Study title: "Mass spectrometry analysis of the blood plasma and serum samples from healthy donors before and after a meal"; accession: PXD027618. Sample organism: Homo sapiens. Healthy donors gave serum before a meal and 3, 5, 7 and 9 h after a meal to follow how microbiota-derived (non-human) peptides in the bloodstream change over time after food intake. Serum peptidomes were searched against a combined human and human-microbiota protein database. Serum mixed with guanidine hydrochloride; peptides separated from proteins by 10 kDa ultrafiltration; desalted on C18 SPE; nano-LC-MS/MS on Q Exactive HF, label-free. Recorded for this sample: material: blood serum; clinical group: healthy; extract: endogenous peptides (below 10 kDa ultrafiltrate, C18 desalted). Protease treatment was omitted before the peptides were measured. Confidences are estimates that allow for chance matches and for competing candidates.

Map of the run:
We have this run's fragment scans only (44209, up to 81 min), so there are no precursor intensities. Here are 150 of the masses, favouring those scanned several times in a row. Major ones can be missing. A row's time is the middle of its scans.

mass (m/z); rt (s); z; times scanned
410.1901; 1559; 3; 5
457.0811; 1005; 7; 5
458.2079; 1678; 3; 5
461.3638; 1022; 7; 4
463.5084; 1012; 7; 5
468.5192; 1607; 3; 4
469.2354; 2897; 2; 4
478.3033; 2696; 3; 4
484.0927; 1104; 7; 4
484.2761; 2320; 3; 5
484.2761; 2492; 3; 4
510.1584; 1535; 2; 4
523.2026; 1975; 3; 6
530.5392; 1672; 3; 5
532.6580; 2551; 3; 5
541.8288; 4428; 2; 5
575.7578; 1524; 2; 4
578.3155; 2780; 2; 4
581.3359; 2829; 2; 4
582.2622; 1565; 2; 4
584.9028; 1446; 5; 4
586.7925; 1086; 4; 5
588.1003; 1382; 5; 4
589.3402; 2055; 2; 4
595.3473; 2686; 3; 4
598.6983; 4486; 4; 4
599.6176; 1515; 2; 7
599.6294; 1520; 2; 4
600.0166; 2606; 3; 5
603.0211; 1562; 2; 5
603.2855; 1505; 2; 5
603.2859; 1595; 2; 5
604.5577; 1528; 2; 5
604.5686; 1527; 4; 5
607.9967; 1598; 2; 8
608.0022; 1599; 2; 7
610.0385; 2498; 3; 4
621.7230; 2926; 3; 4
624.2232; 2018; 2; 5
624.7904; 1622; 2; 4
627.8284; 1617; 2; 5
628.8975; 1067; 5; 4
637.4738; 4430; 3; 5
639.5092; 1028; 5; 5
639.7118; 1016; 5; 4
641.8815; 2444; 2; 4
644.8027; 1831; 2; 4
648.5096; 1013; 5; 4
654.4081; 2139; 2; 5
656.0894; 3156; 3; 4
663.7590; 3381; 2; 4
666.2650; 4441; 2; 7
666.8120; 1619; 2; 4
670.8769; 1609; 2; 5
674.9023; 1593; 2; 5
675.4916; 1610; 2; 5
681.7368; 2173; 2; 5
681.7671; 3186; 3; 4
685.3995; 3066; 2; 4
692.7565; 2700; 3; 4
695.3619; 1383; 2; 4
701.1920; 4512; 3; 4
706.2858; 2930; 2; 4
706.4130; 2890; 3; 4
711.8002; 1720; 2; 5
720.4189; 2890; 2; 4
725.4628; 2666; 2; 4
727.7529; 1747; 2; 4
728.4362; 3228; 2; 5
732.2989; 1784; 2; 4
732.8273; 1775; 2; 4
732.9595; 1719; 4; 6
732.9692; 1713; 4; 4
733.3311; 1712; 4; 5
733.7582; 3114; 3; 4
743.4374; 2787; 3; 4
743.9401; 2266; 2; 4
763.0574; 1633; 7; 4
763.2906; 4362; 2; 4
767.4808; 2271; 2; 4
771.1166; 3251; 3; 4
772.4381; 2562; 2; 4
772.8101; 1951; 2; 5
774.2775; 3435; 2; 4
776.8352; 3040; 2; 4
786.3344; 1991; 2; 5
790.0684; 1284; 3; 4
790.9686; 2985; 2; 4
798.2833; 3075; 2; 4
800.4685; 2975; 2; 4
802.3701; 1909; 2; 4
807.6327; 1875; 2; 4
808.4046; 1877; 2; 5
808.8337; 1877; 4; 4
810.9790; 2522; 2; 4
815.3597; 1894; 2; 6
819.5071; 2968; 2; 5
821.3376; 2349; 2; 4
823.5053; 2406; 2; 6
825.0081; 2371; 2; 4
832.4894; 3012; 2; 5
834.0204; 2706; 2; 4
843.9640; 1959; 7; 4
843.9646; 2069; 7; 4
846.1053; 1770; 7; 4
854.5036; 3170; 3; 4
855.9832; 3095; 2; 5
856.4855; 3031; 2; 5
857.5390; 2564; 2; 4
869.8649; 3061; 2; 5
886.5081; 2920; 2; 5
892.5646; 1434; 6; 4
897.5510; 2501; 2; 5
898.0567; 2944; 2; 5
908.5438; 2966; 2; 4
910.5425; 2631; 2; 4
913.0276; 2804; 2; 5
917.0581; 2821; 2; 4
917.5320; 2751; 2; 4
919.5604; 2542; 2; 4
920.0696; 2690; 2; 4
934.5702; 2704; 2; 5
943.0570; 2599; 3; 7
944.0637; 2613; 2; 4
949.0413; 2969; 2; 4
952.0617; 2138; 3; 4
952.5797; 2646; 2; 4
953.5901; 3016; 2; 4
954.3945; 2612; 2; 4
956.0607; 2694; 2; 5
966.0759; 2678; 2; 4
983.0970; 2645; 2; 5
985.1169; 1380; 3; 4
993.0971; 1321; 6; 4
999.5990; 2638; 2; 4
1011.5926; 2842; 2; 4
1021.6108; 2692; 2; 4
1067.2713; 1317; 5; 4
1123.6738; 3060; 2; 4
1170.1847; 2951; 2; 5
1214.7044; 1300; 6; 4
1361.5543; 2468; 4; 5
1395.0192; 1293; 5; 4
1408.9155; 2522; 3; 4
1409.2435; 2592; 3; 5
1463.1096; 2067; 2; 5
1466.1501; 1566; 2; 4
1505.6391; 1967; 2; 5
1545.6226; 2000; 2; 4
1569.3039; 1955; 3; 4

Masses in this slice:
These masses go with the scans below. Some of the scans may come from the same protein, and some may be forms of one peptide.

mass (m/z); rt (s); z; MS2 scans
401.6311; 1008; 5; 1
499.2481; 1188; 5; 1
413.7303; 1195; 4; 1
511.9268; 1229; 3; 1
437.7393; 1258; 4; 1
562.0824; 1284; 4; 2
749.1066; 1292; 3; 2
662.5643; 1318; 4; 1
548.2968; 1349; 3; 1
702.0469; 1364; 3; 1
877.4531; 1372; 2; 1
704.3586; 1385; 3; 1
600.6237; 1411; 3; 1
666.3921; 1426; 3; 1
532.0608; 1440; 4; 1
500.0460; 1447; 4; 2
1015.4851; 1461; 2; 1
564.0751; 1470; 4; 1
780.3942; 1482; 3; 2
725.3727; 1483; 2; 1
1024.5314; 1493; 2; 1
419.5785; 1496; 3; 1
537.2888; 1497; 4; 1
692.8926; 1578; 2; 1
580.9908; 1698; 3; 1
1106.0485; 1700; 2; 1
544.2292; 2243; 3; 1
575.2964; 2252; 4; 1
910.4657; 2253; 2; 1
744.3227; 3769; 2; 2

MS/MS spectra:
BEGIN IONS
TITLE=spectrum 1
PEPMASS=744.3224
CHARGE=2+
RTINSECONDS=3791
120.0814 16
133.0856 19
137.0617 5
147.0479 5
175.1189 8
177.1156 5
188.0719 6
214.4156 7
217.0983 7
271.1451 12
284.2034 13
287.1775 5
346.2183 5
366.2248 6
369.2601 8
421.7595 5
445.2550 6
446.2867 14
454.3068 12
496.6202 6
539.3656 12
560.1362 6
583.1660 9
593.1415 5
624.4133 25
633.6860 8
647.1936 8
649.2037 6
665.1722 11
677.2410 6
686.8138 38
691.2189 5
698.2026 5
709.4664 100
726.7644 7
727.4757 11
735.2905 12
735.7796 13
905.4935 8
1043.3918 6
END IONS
Identified fragments: none
Sequence: not identified

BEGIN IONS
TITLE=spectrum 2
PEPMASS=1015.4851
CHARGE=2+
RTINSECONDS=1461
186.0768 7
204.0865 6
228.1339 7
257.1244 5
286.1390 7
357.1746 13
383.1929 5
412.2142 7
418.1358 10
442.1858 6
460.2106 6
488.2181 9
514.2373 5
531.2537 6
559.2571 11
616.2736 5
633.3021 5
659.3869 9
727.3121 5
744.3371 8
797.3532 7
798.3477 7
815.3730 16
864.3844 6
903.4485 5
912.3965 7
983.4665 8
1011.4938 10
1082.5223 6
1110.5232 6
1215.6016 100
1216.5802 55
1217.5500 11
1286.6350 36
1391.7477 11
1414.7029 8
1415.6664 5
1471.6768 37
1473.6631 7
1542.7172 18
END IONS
Identified fragments: 228.13 b3, 257.12 AGQ internal, 286.14 GVE internal, 357.17 b4, 488.22 b5, 559.26 b6, 616.27 b7, 659.39 y6, 727.31 b8-NH3, 744.34 b8, 797.35 b9-H2O, 798.35 b9-NH3, 815.37 b9, 903.45 y8, 1215.60 y11, 1286.64 y12, 1414.70 y13
Sequence: AGVEMAGQAPSQEDRAQVVS
Assignment confidence: highly likely, 90%
Protein: Talin-1 (TLN1, Q9Y490)

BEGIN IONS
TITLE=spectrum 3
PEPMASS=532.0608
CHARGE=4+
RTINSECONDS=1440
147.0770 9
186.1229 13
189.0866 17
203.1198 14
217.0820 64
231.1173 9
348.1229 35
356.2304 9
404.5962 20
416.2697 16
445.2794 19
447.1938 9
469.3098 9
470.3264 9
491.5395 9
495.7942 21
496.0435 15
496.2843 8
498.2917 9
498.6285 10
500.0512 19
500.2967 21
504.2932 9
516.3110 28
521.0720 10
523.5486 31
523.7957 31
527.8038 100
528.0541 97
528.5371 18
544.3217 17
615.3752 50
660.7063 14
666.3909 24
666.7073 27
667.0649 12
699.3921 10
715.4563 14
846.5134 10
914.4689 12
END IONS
Identified fragments: 147.08 y1, 404.60 y10+++, 416.27 y3, 504.29 b12+++, 527.80 p-NH3++++, 528.05 p-NH3++++ iso1, 544.32 y4, 666.39 y16+++, 699.39 b11++, 914.47 b7
Sequence: KERELEEARKKLAQIRQ
Assignment confidence: highly likely, 90%
Protein: Talin-1 (TLN1, Q9Y490) (or a close relative)

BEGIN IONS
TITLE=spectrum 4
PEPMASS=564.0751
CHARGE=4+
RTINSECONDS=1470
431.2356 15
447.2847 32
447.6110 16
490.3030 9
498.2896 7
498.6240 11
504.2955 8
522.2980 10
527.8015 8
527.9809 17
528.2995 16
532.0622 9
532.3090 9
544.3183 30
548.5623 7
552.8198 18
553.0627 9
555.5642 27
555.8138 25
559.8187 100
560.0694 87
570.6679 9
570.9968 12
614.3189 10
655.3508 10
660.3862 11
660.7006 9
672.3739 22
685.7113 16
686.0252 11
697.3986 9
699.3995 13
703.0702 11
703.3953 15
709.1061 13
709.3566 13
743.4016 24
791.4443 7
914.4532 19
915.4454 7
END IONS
Compared with scan 3, this peptide measures about 128.06 Da heavier. Recurring here: scan 3's b7, b11++ and b12+++. Shifted by that mass, divided by the ion's charge: scan 3's y3 to 544.32 (y4 here), y4 to 672.37 (y5 here), y10+++ to 447.28 (y11+++ here).
Identified fragments: 431.24 y3, 447.28 y11+++, 490.30 y12+++, 504.30 b12+++, 527.98 b13+++, 544.32 y4, 559.82 p-NH3++++, 560.07 p-NH3++++ iso1, 570.67 b14+++, 571.00 y14+++, 655.35 y5-NH3, 660.39 b16+++, 672.37 y5, 699.40 b11++, 703.07 b17+++, 743.40 y6, 791.44 b13++, 914.45 b7
Sequence: KERELEEARKKLAQIRQQ
Assignment confidence: almost certain, 99%
Protein: Talin-1 (TLN1, Q9Y490) (or a close relative)

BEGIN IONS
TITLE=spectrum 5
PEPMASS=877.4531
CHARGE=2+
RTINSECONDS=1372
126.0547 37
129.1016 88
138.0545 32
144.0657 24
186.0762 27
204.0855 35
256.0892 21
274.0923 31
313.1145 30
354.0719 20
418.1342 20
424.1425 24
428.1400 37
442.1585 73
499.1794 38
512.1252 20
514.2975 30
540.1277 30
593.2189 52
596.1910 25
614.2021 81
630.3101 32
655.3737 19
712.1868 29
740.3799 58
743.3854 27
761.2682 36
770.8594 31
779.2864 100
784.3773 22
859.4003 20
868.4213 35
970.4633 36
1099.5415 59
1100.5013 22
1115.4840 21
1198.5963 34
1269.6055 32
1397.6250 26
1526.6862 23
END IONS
Identified fragments: 514.30 y4, 655.37 b6, 740.38 y6, 1099.54 y9, 1198.60 y10
Sequence: KVEQAVETEPEPELR
Assignment confidence: highly likely, 90%
Protein: Apolipoprotein E (APOE, P02649)

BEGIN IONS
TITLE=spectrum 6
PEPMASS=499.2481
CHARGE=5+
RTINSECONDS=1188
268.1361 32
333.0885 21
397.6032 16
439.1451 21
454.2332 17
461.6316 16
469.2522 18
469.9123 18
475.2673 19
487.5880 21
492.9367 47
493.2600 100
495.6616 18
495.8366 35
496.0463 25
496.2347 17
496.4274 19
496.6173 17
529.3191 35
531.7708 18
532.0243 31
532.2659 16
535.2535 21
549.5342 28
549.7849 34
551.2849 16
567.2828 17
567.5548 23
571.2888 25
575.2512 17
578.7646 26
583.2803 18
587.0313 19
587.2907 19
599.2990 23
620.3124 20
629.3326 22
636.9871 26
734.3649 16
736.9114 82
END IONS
Identified fragments: 268.14 y4++, 439.15 b5-NH3, 495.84 p-NH3^5, 535.25 y4, 551.28 y13+++, 620.31 b11++, 636.99 y15+++
Sequence: (pyro)-QDAASKAWRKNKMDESKHEIH
Assignment confidence: about even, 60%
Protein: Talin-1 (TLN1, Q9Y490), if the peptide is right

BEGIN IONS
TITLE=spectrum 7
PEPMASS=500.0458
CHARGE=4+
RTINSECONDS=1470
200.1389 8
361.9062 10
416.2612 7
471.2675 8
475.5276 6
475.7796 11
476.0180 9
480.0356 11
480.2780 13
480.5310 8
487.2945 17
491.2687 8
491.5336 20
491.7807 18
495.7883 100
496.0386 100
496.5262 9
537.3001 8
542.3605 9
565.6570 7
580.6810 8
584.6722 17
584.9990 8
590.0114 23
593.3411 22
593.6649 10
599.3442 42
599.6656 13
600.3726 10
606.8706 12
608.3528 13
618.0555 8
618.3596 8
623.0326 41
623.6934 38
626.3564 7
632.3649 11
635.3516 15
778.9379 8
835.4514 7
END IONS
Against scan 3, the neutral mass is about 128.06 Da lighter. Moved by the same mass, divided by the ion's charge: scan 3's b11++ to 635.35 (b10++ here), y4 to 416.26 (y3 here), y10+++ to 361.91 (y9+++ here), y16+++ to 623.69 (y15+++ here).
Identified fragments: 361.91 y9+++, 416.26 y3, 487.29 y4, 495.79 p-NH3++++, 496.04 p-NH3++++ iso1, 542.36 y9++, 580.68 y14+++, 600.37 y5, 606.87 y10++, 608.35 b15+++, 623.69 y15+++, 635.35 b10++
Sequence: KERELEEARKKLAQIR
Assignment confidence: almost certain, 99%
Protein: Talin-1 (TLN1, Q9Y490) (or a close relative)

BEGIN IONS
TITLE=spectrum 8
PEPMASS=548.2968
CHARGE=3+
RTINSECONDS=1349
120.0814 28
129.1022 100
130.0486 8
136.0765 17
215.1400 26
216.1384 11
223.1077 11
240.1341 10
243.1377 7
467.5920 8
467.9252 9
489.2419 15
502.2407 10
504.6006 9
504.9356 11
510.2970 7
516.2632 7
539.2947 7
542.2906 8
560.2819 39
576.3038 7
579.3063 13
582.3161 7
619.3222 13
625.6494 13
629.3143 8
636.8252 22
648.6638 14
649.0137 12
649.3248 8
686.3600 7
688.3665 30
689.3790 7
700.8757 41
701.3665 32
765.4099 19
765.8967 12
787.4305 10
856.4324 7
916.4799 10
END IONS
Identified fragments: 215.14 a2, 243.14 b2, 489.24 y5, 542.29 p-H2O+++, 560.28 y6, 579.31 y11++, 582.32 b5-NH3, 636.83 y12++, 688.37 y7, 700.88 y13++, 765.41 y14++, 787.43 y8, 856.43 b7, 916.48 y9
Sequence: LEKDLQEVKAAARDG
Assignment confidence: almost certain, 99%
Protein: Talin-1 (TLN1, Q9Y490)

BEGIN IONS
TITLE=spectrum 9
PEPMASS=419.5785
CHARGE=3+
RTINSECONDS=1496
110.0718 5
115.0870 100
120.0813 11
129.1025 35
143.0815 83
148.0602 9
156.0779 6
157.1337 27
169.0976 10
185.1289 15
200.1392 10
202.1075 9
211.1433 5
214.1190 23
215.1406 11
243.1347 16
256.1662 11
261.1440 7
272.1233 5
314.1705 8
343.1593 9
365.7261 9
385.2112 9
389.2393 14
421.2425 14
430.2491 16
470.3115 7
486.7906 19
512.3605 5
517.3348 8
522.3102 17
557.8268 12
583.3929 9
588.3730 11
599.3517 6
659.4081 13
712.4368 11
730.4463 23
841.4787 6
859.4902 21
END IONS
Identified fragments: 115.09 a2, 143.08 b2, 148.06 y1, 157.13 AI-CO internal, 185.13 AI internal, 200.14 AK internal, 214.12 b3, 243.13 y2-H2O, 256.17 AAI internal, 261.14 y2, 272.12 EAA internal, 314.17 AIE internal, 343.16 EAAA internal, 365.73 y7++, 385.21 AAIE internal, 389.24 y3, 421.24 y8-H2O++, 430.25 y8++, 486.79 y9++, 517.33 y4, 522.31 y10++, 557.83 y11++, 588.37 y5, 659.41 y6, 712.44 y7-H2O, 730.45 y7, 841.48 y8-H2O, 859.49 y8
Sequence: AAAAIEAAAKKLE
Assignment confidence: almost certain, 99%
Protein: Talin-1 (TLN1, Q9Y490)

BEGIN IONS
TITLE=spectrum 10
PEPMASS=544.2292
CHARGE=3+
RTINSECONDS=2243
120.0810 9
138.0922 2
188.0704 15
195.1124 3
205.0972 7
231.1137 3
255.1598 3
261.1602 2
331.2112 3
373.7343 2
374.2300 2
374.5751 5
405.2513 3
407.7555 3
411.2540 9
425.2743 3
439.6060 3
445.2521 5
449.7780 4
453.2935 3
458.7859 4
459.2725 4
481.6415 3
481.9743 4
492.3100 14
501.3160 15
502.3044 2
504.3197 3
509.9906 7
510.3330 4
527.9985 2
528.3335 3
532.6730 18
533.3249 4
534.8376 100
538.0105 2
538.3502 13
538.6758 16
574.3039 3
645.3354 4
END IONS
Identified fragments: 459.27 b4, 574.30 b5
Sequence: KKMADTSSTDEDSES
Assignment confidence: about even, 60%
Protein: Ubiquitin carboxyl-terminal hydrolase 6 (USP6, P35125), if the peptide is right

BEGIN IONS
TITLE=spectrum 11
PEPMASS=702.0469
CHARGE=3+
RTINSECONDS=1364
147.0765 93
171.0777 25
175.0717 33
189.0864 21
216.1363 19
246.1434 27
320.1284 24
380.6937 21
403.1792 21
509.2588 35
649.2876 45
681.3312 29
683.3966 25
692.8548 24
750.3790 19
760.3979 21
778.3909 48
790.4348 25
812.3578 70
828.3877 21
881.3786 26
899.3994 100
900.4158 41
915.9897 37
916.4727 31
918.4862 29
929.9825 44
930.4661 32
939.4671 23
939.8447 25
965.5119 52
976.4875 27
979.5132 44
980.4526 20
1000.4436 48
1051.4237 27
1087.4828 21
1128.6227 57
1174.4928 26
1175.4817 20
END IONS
Identified fragments: 147.08 y1, 246.14 y2, 380.69 b7-H2O++, 509.26 b4, 692.85 b13-NH3++, 760.40 b7-H2O, 778.39 b7, 790.43 y7, 918.49 y8, 929.98 b17++, 965.51 y18-H2O++, 976.49 b9, 979.51 b18++, 1128.62 y10
Sequence: RHSQPATPTPLQSRTSIVQ
Assignment confidence: highly likely, 90%
Protein: PDZ and LIM domain protein 7 (PDLIM7, Q9NR12)

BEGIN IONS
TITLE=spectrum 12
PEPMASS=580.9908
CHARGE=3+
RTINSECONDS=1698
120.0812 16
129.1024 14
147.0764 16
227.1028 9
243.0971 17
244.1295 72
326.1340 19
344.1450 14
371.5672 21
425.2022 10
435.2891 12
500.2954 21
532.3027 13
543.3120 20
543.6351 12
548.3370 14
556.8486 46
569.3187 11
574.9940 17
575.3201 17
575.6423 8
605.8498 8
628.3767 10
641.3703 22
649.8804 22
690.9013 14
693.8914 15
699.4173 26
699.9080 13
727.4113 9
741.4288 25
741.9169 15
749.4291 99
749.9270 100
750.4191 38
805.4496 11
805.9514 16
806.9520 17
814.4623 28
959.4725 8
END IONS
Identified fragments: 147.08 y1, 227.10 y2-NH3, 243.10 b2, 244.13 y2, 326.13 b3-H2O, 344.15 b3, 425.20 b4-H2O, 500.30 y13+++, 543.31 y14+++, 548.34 y9-NH3++, 556.85 y9++, 574.99 p-H2O+++, 575.32 p-NH3+++, 605.85 y10-NH3++, 641.37 y11-NH3++, 649.88 y11++, 690.90 y12-NH3++, 699.42 y12++, 741.43 y13-NH3++, 749.43 b13++, 749.93 b13++ iso1, 805.45 y14-H2O++, 805.95 y14-NH3++, 814.46 y14++
Sequence: (ac)-AETVADTRRLITKPQ
Assignment confidence: almost certain, 99%
Protein: Sorting nexin-3 (SNX3, O60493)

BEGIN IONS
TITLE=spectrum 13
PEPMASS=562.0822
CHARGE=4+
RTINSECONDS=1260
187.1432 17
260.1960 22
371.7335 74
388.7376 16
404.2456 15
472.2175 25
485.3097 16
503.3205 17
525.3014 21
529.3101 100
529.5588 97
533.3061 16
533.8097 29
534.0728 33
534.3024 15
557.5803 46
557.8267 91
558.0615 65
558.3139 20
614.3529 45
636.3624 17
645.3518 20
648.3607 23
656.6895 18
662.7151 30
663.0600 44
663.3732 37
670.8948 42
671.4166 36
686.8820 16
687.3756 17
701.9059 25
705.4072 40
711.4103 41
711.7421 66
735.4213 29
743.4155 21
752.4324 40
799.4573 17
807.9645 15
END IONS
Identified fragments: 187.14 a2, 260.20 y2, 371.73 b6++, 388.74 y6++, 557.58 p-H2O++++, 557.83 p-NH3++++, 614.35 b5, 636.36 y10-H2O++, 662.72 b16+++, 670.89 b11++, 701.91 y11++, 705.41 b17+++, 735.42 b12++, 743.42 y12-H2O++, 752.43 y12++, 799.46 b13++, 807.96 y13-NH3++
Sequence: TLRKDKTLLRDEKKMEKL
Assignment confidence: highly likely, 90%
Protein: Talin-1 (TLN1, Q9Y490)

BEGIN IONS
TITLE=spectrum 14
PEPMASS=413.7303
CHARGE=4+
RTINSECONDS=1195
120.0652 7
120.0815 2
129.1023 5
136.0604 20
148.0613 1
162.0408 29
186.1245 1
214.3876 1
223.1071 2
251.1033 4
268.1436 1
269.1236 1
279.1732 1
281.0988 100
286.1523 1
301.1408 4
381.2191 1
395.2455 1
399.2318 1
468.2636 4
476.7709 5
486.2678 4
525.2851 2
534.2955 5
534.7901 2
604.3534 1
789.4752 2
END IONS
Identified fragments: 148.06 y1, 268.14 b2-H2O, 269.12 b2-NH3, 286.15 b2, 381.22 b3-H2O, 395.25 y7++, 399.23 b3, 468.26 b4-H2O, 476.77 y8++, 486.27 b4, 525.29 y9-H2O++, 534.30 y9++, 789.48 y7
Sequence: ERLSVDYGKKSKLE
Assignment confidence: highly likely, 90%
Protein: Tubulin alpha-1C chain (TUBA1C, Q9BQE3) (or a close relative)

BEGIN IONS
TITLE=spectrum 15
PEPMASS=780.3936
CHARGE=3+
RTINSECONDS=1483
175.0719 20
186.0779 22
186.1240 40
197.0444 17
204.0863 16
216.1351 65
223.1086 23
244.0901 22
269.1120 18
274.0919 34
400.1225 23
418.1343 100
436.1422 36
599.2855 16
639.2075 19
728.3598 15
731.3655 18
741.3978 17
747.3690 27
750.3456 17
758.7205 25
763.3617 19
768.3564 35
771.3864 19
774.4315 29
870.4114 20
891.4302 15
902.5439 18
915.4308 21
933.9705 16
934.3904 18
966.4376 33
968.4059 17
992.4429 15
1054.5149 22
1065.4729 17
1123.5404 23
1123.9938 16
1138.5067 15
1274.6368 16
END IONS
Identified fragments: 728.36 y20+++, 747.37 y21+++, 902.54 y8, 933.97 y17++, 966.44 b9
Sequence: VGMGQKDSYVGDEAQSKRGILT
Assignment confidence: about even, 60%
Protein: Actin, cytoplasmic 2 (ACTG1, P63261) (or a close relative), if the peptide is right

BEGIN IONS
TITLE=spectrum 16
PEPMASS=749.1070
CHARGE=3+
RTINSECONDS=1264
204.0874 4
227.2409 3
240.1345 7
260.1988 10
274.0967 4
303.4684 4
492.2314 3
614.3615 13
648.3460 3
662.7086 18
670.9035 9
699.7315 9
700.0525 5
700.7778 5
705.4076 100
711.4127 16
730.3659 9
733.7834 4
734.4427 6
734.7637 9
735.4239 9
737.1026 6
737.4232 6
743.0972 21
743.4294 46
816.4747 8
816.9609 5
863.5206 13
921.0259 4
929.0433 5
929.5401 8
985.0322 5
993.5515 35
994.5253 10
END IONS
Same neutral mass as scan 13, in a different charge state and at about the same time. Recurring here: scan 13's b5, b11++, b12++ and y2.
Identified fragments: 260.20 y2, 614.36 b5, 670.90 b11++, 735.42 b12++, 743.10 p-H2O+++, 743.43 p-NH3+++, 816.47 y13++, 863.52 b14++, 929.04 b15++, 929.54 y15-NH3++, 985.03 b16-NH3++, 993.55 b16++
Sequence: TLRKDKTLLRDEKKMEKL
Assignment confidence: highly likely, 90%
Protein: Talin-1 (TLN1, Q9Y490)

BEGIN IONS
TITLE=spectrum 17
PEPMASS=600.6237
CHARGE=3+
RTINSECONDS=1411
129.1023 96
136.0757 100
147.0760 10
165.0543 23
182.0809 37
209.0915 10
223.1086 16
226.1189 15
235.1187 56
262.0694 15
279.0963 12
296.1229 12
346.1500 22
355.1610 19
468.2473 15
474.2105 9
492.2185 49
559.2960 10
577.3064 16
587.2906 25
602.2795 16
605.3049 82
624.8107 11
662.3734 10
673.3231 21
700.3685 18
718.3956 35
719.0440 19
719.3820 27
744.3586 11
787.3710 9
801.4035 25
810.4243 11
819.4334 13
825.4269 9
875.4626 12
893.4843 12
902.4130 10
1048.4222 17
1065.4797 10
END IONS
Identified fragments: 136.08 imm(Y), 182.08 y1, 235.12 b2, 279.10 y2-NH3, 296.12 y2, 346.15 b3-H2O, 355.16 PEQ internal, 468.25 PEQL internal, 474.21 b4-H2O, 492.22 b4, 577.31 a5, 587.29 b5-H2O, 605.30 b5, 624.81 b11++, 744.36 b14-NH3++, 819.43 b7
Sequence: HPEQLITGKEDAANNY
Assignment confidence: almost certain, 99%
Protein: Tubulin alpha-1C chain (TUBA1C, Q9BQE3) (or a close relative)

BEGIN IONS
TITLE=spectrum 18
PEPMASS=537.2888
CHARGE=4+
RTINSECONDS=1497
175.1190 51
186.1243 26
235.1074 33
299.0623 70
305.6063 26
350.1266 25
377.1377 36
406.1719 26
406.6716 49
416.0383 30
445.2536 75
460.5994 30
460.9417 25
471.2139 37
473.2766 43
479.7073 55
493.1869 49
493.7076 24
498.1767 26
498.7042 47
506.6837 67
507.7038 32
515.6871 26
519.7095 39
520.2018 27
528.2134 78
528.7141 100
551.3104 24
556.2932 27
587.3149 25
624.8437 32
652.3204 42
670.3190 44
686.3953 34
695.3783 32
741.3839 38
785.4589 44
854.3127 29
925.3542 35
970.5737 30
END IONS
Identified fragments: 473.28 y4, 551.31 y10++, 587.31 y5, 624.84 y11++, 670.32 b6-H2O, 686.40 y6, 785.46 y7, 970.57 y9
Sequence: EQNTKSPLFMGKVVNPTQK
Assignment confidence: highly likely, 90%
Protein: Alpha-1-antitrypsin (SERPINA1, P01009)

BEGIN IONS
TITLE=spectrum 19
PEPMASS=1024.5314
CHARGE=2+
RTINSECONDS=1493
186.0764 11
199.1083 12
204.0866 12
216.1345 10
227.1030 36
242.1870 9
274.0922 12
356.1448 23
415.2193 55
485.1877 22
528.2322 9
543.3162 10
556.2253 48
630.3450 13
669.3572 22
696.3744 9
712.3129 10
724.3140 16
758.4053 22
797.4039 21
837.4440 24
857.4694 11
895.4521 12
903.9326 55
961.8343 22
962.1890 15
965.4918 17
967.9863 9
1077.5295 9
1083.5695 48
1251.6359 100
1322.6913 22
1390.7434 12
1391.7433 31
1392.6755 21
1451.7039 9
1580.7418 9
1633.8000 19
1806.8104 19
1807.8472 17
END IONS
Identified fragments: 199.11 PE-CO internal, 216.13 SK internal, 227.10 PE internal, 242.19 b2, 356.14 PEE internal, 415.22 y4, 485.19 PEEE internal, 543.32 y5, 556.23 PEEEA internal, 630.35 y6, 758.41 y8, 797.40 b7, 857.47 y9, 903.93 y18++, 965.49 b9, 967.99 y19++, 1083.57 y11, 1251.64 y13, 1322.69 y14
Sequence: LKPEEEAPAPEVGASKPEGI
Assignment confidence: almost certain, 99%
Protein: Vitronectin (VTN, P04004)

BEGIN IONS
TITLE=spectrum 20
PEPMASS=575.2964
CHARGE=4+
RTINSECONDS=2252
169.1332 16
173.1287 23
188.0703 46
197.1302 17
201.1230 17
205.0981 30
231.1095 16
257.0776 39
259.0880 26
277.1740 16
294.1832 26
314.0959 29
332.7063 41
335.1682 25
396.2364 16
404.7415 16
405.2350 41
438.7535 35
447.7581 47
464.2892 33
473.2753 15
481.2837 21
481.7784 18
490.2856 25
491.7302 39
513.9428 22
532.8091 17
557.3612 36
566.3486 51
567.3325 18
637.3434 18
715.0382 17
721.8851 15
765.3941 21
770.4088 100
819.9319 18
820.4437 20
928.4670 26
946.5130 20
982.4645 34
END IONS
Identified fragments: 197.13 a2, 335.17 y5++, 491.73 y8++, 637.34 b5, 715.04 b17+++, 765.39 b6, 928.47 b7, 982.46 y8
Sequence: (pyro)-QIRQQQYKFLPSELRDEH
Assignment confidence: highly likely, 90%
Protein: Talin-1 (TLN1, Q9Y490)

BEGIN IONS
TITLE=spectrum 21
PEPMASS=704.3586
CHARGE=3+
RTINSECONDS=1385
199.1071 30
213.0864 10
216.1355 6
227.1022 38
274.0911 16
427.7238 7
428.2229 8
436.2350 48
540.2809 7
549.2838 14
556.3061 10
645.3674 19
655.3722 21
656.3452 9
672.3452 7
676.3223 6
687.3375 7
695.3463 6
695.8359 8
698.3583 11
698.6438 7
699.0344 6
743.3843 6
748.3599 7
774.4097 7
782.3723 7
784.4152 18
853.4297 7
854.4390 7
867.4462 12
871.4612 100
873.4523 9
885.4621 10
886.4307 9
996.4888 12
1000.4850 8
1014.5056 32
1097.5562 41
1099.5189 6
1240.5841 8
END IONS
Relative to scan 5, this peptide measures about 357.16 Da heavier. The peaks in common include that scan's b6. Shifted by that mass: that scan's y4 to 871.46 (y7 here), y6 to 1097.56 (y9 here).
Identified fragments: 199.11 EP-CO internal, 227.10 EP internal, 427.72 y7-NH3++, 428.22 y7-NH3++ iso1, 436.24 y7++, 540.28 y9-H2O++, 549.28 y9++, 556.31 b5, 645.37 y5, 655.37 b6, 698.36 p-H2O+++, 774.41 y6, 784.42 b7, 854.44 y7-NH3, 867.45 b8-H2O, 871.46 y7, 885.46 b8, 996.49 b17++, 1014.51 b9, 1097.56 y9, 1240.58 b11
Sequence: KVEQAVETEPEPELRQQT
Assignment confidence: almost certain, 99%
Protein: Apolipoprotein E (APOE, P02649)

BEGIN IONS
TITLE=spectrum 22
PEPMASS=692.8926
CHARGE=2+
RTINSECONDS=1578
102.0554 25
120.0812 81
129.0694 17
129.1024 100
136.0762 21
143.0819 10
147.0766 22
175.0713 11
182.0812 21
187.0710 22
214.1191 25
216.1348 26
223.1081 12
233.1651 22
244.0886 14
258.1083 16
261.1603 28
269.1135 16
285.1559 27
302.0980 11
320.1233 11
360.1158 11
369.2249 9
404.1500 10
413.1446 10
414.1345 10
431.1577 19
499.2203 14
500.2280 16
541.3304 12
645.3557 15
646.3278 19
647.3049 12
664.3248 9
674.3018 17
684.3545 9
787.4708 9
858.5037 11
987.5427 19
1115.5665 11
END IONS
Against scan 9, this peptide measures about 128.06 Da heavier. Recurring here: that scan's b2 and b3. Moved by the same mass: that scan's y6 to 787.47 (y7 here), y7 to 858.50 (y8 here), y8 to 987.54 (y9 here).
Identified fragments: 102.06 imm(E), 143.08 b2, 147.08 y1, 214.12 b3, 258.11 y2-H2O, 285.16 b4, 787.47 y7, 858.50 y8, 987.54 y9
Sequence: AAAAIEAAAKKLEQ
Assignment confidence: almost certain, 99%
Protein: Talin-1 (TLN1, Q9Y490)

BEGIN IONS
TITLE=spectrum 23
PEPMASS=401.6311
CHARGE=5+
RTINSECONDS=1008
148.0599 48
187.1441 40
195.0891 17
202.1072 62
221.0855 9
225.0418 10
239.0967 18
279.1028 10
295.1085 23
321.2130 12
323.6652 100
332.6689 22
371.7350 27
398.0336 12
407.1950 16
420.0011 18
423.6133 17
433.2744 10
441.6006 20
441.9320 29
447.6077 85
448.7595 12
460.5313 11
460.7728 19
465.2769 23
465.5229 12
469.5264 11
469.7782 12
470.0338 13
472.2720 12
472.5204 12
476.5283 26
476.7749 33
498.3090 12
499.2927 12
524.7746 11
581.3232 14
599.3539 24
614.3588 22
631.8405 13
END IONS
Compared with scan 13, the neutral mass is about 241.18 Da lighter. Shared peaks include scan 13's b5 and b6++. Moved by the same mass, divided by the ion's charge: that scan's y11++ to 581.32 (y9++ here), y12++ to 631.84 (y10++ here).
Identified fragments: 148.06 y1, 187.14 a2, 279.10 y2, 323.67 y5-H2O++, 332.67 y5++, 371.74 b6++, 398.03 p-H2O^5, 407.20 y3, 447.61 b11+++, 524.77 y8++, 581.32 y9++, 614.36 b5, 631.84 y10++
Sequence: TLRKDKTLLRDEKKME
Assignment confidence: almost certain, 99%
Protein: Talin-1 (TLN1, Q9Y490)

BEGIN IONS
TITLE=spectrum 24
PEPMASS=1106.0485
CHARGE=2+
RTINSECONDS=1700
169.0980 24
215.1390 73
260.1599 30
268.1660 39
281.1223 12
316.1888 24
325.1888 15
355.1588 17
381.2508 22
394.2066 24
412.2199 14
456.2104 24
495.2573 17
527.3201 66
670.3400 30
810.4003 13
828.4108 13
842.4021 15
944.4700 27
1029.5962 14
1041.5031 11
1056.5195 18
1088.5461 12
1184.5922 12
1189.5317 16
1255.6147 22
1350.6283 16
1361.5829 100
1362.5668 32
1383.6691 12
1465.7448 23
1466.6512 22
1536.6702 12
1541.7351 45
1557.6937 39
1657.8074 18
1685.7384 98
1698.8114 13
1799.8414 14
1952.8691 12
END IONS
Identified fragments: 215.14 y2, 281.12 b4-H2O, 316.19 y3, 355.16 PEQ internal, 394.21 b5-H2O, 412.22 b5, 495.26 b6-H2O, 670.34 y6, 810.40 b9-H2O, 828.41 b9, 1056.52 y10, 1184.59 y11, 1255.61 y12, 1383.67 y13, 1541.74 b16, 1698.81 y16, 1799.84 y17
Sequence: GGPSLTSDLQAQSKGNPEQTPV
Assignment confidence: highly likely, 90%
Protein: Vitronectin (VTN, P04004)

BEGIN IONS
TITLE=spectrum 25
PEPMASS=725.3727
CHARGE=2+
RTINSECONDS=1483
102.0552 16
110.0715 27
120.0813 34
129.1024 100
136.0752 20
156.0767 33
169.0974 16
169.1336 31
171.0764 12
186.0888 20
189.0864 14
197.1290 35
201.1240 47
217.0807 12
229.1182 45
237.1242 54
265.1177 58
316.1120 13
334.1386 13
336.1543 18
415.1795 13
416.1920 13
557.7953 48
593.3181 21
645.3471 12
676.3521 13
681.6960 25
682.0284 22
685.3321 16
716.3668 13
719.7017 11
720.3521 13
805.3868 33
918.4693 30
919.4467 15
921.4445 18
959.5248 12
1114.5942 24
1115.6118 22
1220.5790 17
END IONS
Identified fragments: 102.06 imm(E), 110.07 imm(H), 136.08 imm(Y), 156.08 y1, 237.12 a2, 265.12 b2, 336.15 b3, 557.80 y10++, 593.32 y11++, 716.37 p-H2O++, 805.39 y7, 918.47 y8, 1114.59 y10
Sequence: TYAPVISAEKAYH
Assignment confidence: highly likely, 90%
Protein: Tubulin alpha-1C chain (TUBA1C, Q9BQE3) (or a close relative)

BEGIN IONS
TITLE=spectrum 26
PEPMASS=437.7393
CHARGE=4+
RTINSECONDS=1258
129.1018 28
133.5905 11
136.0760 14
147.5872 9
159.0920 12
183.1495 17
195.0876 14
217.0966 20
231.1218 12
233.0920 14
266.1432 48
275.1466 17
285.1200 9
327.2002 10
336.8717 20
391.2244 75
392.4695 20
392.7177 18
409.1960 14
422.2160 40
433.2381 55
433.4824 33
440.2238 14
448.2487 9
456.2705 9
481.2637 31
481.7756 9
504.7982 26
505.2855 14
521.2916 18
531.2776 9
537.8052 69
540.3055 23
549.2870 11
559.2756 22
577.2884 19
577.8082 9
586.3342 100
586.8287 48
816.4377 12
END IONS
Identified fragments: 136.08 imm(Y), 391.22 y9+++, 422.22 b4-H2O, 433.24 b11+++, 433.48 p-NH3++++, 440.22 b4, 481.26 y7++, 521.29 y12+++, 537.81 y8++, 540.31 y13+++, 549.29 a5, 559.28 b5-H2O, 577.29 b5, 577.81 y9-NH3++, 586.33 y9++, 816.44 y6-NH3
Sequence: EGPRHPLQPRERLY
Assignment confidence: almost certain, 99%
Protein: Pleckstrin homology domain-containing family O member 2 (PLEKHO2, Q8TD55)

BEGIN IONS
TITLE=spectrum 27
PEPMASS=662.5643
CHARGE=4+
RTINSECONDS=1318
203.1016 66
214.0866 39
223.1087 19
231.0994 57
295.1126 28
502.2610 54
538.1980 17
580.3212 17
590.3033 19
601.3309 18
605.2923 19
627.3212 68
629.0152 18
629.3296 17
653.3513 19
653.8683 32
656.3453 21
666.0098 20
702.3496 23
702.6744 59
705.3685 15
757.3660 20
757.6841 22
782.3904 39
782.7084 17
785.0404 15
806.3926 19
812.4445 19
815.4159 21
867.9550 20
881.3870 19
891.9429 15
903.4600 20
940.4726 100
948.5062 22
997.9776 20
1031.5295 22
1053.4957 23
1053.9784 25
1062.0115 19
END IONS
Identified fragments: 203.10 a2, 231.10 b2, 295.11 FM(ox) internal, 502.26 y4, 538.20 FM(ox)QD internal, 580.32 y10++, 601.33 y5, 627.32 y16+++, 757.37 y19+++, 806.39 y20+++, 891.94 y15++, 903.46 y8, 940.47 y16++, 997.98 y17++, 1031.53 y9, 1053.50 y18-NH3++, 1062.01 y18++
Sequence: TEFM(ox)QDPDEEHLKKSSQVPRTE
Assignment confidence: almost certain, 99%
Protein: PDZ and LIM domain protein 7 (PDLIM7, Q9NR12)

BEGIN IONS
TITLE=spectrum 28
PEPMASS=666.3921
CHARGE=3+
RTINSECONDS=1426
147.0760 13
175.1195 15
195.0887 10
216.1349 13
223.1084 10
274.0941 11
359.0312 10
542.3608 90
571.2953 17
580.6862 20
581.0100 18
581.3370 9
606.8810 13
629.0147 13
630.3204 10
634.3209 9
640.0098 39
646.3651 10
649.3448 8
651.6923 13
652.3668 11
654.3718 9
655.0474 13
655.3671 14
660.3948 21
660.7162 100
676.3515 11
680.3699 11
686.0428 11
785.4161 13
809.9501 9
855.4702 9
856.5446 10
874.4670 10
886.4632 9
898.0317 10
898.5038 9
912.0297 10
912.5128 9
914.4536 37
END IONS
Identified fragments: 175.12 y1, 542.36 y9++, 571.30 b9++, 606.88 y10++, 660.39 p-H2O+++, 660.72 p-NH3+++, 785.42 b6, 886.46 a7, 912.03 b15++, 914.45 b7
Sequence: KERELEEARKKLAQIR
Assignment confidence: highly likely, 90%
Protein: Talin-1 (TLN1, Q9Y490) (or a close relative)

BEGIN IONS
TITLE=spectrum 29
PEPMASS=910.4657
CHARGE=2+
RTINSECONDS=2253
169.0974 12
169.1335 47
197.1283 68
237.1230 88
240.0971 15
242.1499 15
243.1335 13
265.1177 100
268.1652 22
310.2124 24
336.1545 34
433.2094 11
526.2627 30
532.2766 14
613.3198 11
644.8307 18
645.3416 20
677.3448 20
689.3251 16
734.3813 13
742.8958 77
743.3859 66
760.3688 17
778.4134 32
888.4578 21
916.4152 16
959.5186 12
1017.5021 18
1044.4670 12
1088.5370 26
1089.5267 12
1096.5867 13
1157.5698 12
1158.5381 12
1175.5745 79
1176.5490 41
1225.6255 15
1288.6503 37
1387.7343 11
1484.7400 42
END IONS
Against scan 25, the neutral mass is about 370.19 Da heavier. Shared peaks include that scan's b2 and b3. Moved by the same mass, divided by the ion's charge: that scan's y1 to 526.26 (y4 here), y7 to 1175.57 (y10 here), y8 to 1288.65 (y11 here), y10++ to 742.90 (y13++ here), y11++ to 778.41 (y14++ here).
Identified fragments: 169.10 AP internal, 169.13 PV-CO internal, 197.13 PV internal, 237.12 a2, 242.15 y2-H2O, 243.13 y2-NH3, 265.12 b2, 268.17 APV internal, 310.21 PVI internal, 336.15 b3, 433.21 b4, 526.26 y4, 532.28 b5, 644.83 y11++, 689.33 y5, 734.38 y13-NH3++, 742.90 y13++, 760.37 y6, 778.41 y14++, 888.46 y7, 1017.50 y8, 1088.54 y9, 1157.57 y10-H2O, 1158.54 y10-NH3, 1175.57 y10, 1288.65 y11, 1387.73 y12
Sequence: TYAPVISAEKAYHEQL
Assignment confidence: almost certain, 99%
Protein: Tubulin alpha-1C chain (TUBA1C, Q9BQE3) (or a close relative)

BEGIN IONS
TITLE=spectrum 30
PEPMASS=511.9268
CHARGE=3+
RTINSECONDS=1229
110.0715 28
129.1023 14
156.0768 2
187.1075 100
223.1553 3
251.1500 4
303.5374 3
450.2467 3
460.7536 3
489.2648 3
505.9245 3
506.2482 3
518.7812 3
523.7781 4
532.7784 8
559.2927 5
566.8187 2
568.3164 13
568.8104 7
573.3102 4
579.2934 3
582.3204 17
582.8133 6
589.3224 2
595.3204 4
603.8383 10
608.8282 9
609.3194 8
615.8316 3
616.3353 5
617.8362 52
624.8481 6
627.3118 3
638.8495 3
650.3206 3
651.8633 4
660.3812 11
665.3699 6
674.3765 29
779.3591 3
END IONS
Identified fragments: 110.07 imm(H), 223.16 a2, 251.15 b2, 450.25 b4, 505.92 p-H2O+++, 506.25 p-NH3+++, 579.29 b5, 627.31 y5, 650.32 b6, 779.36 b7
Sequence: HLQAEAEKLEQHT
Assignment confidence: highly likely, 90%
Protein: Cas scaffolding protein family member 4 (CASS4, Q9NQ75)

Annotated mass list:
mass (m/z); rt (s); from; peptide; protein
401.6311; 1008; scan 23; TLRKDKTLLRDEKKME; TLN1
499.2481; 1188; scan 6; (pyro)-QDAASKAWRKNKMDESKHEIH (uncertain); TLN1, if the peptide is right
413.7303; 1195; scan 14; ERLSVDYGKKSKLE; TUBA1C (or a close relative)
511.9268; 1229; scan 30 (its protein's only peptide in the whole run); HLQAEAEKLEQHT; CASS4 (rests on one peptide)
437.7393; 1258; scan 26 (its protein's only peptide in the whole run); EGPRHPLQPRERLY; PLEKHO2 (rests on one peptide)
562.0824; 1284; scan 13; TLRKDKTLLRDEKKMEKL; TLN1
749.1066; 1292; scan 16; TLRKDKTLLRDEKKMEKL; TLN1
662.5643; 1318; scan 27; TEFM(ox)QDPDEEHLKKSSQVPRTE; PDLIM7
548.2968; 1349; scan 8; LEKDLQEVKAAARDG; TLN1
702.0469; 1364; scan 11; RHSQPATPTPLQSRTSIVQ; PDLIM7
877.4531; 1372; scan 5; KVEQAVETEPEPELR; APOE
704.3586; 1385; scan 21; KVEQAVETEPEPELRQQT; APOE
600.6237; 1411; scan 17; HPEQLITGKEDAANNY; TUBA1C (or a close relative)
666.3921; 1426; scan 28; KERELEEARKKLAQIR; TLN1 (or a close relative)
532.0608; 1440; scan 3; KERELEEARKKLAQIRQ; TLN1 (or a close relative)
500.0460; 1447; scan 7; KERELEEARKKLAQIR; TLN1 (or a close relative)
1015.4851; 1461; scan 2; AGVEMAGQAPSQEDRAQVVS; TLN1
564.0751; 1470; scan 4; KERELEEARKKLAQIRQQ; TLN1 (or a close relative)
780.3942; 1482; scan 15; VGMGQKDSYVGDEAQSKRGILT (uncertain); ACTG1 (or a close relative), if the peptide is right
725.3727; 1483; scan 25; TYAPVISAEKAYH; TUBA1C (or a close relative)
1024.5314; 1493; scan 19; LKPEEEAPAPEVGASKPEGI; VTN
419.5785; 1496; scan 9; AAAAIEAAAKKLE; TLN1
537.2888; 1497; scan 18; EQNTKSPLFMGKVVNPTQK; SERPINA1
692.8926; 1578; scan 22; AAAAIEAAAKKLEQ; TLN1
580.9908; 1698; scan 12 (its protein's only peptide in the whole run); (ac)-AETVADTRRLITKPQ; SNX3 (rests on one peptide)
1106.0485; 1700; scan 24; GGPSLTSDLQAQSKGNPEQTPV; VTN
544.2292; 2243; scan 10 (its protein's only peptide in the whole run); KKMADTSSTDEDSES (uncertain); USP6, if the peptide is right (rests on one peptide)
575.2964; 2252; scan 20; (pyro)-QIRQQQYKFLPSELRDEH; TLN1
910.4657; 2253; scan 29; TYAPVISAEKAYHEQL; TUBA1C (or a close relative)
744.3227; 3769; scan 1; unknown; -

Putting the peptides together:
- Scans 2, 3, 4, 7, 8, 9, 13, 16, 20, 22, 23 and 28: 10 peptides of Talin-1 (TLN1, Q9Y490). These scans cover residues 144-161, 1060-1074, 1284-1303, 2312-2325 and 2511-2541 of its 2541 residues. 3 of the peptides could also come from a close relative. Scan 6 may belong here too.
- Scans 5 and 21: 2 peptides of Apolipoprotein E (APOE, P02649). These scans cover residues 19-36 of its 317 residues.
- Scans 11 and 27: 2 peptides of PDZ and LIM domain protein 7 (PDLIM7, Q9NR12). These scans cover residues 176-197 and 245-263 of its 457 residues.
- Scans 14, 17, 25 and 29: 4 peptides of Tubulin alpha-1C chain (TUBA1C, Q9BQE3). These scans cover residues 88-103, 155-168 and 271-286 of its 449 residues. Each could also come from a close relative.
- Scans 19 and 24: 2 peptides of Vitronectin (VTN, P04004). These scans cover residues 94-135 of its 478 residues.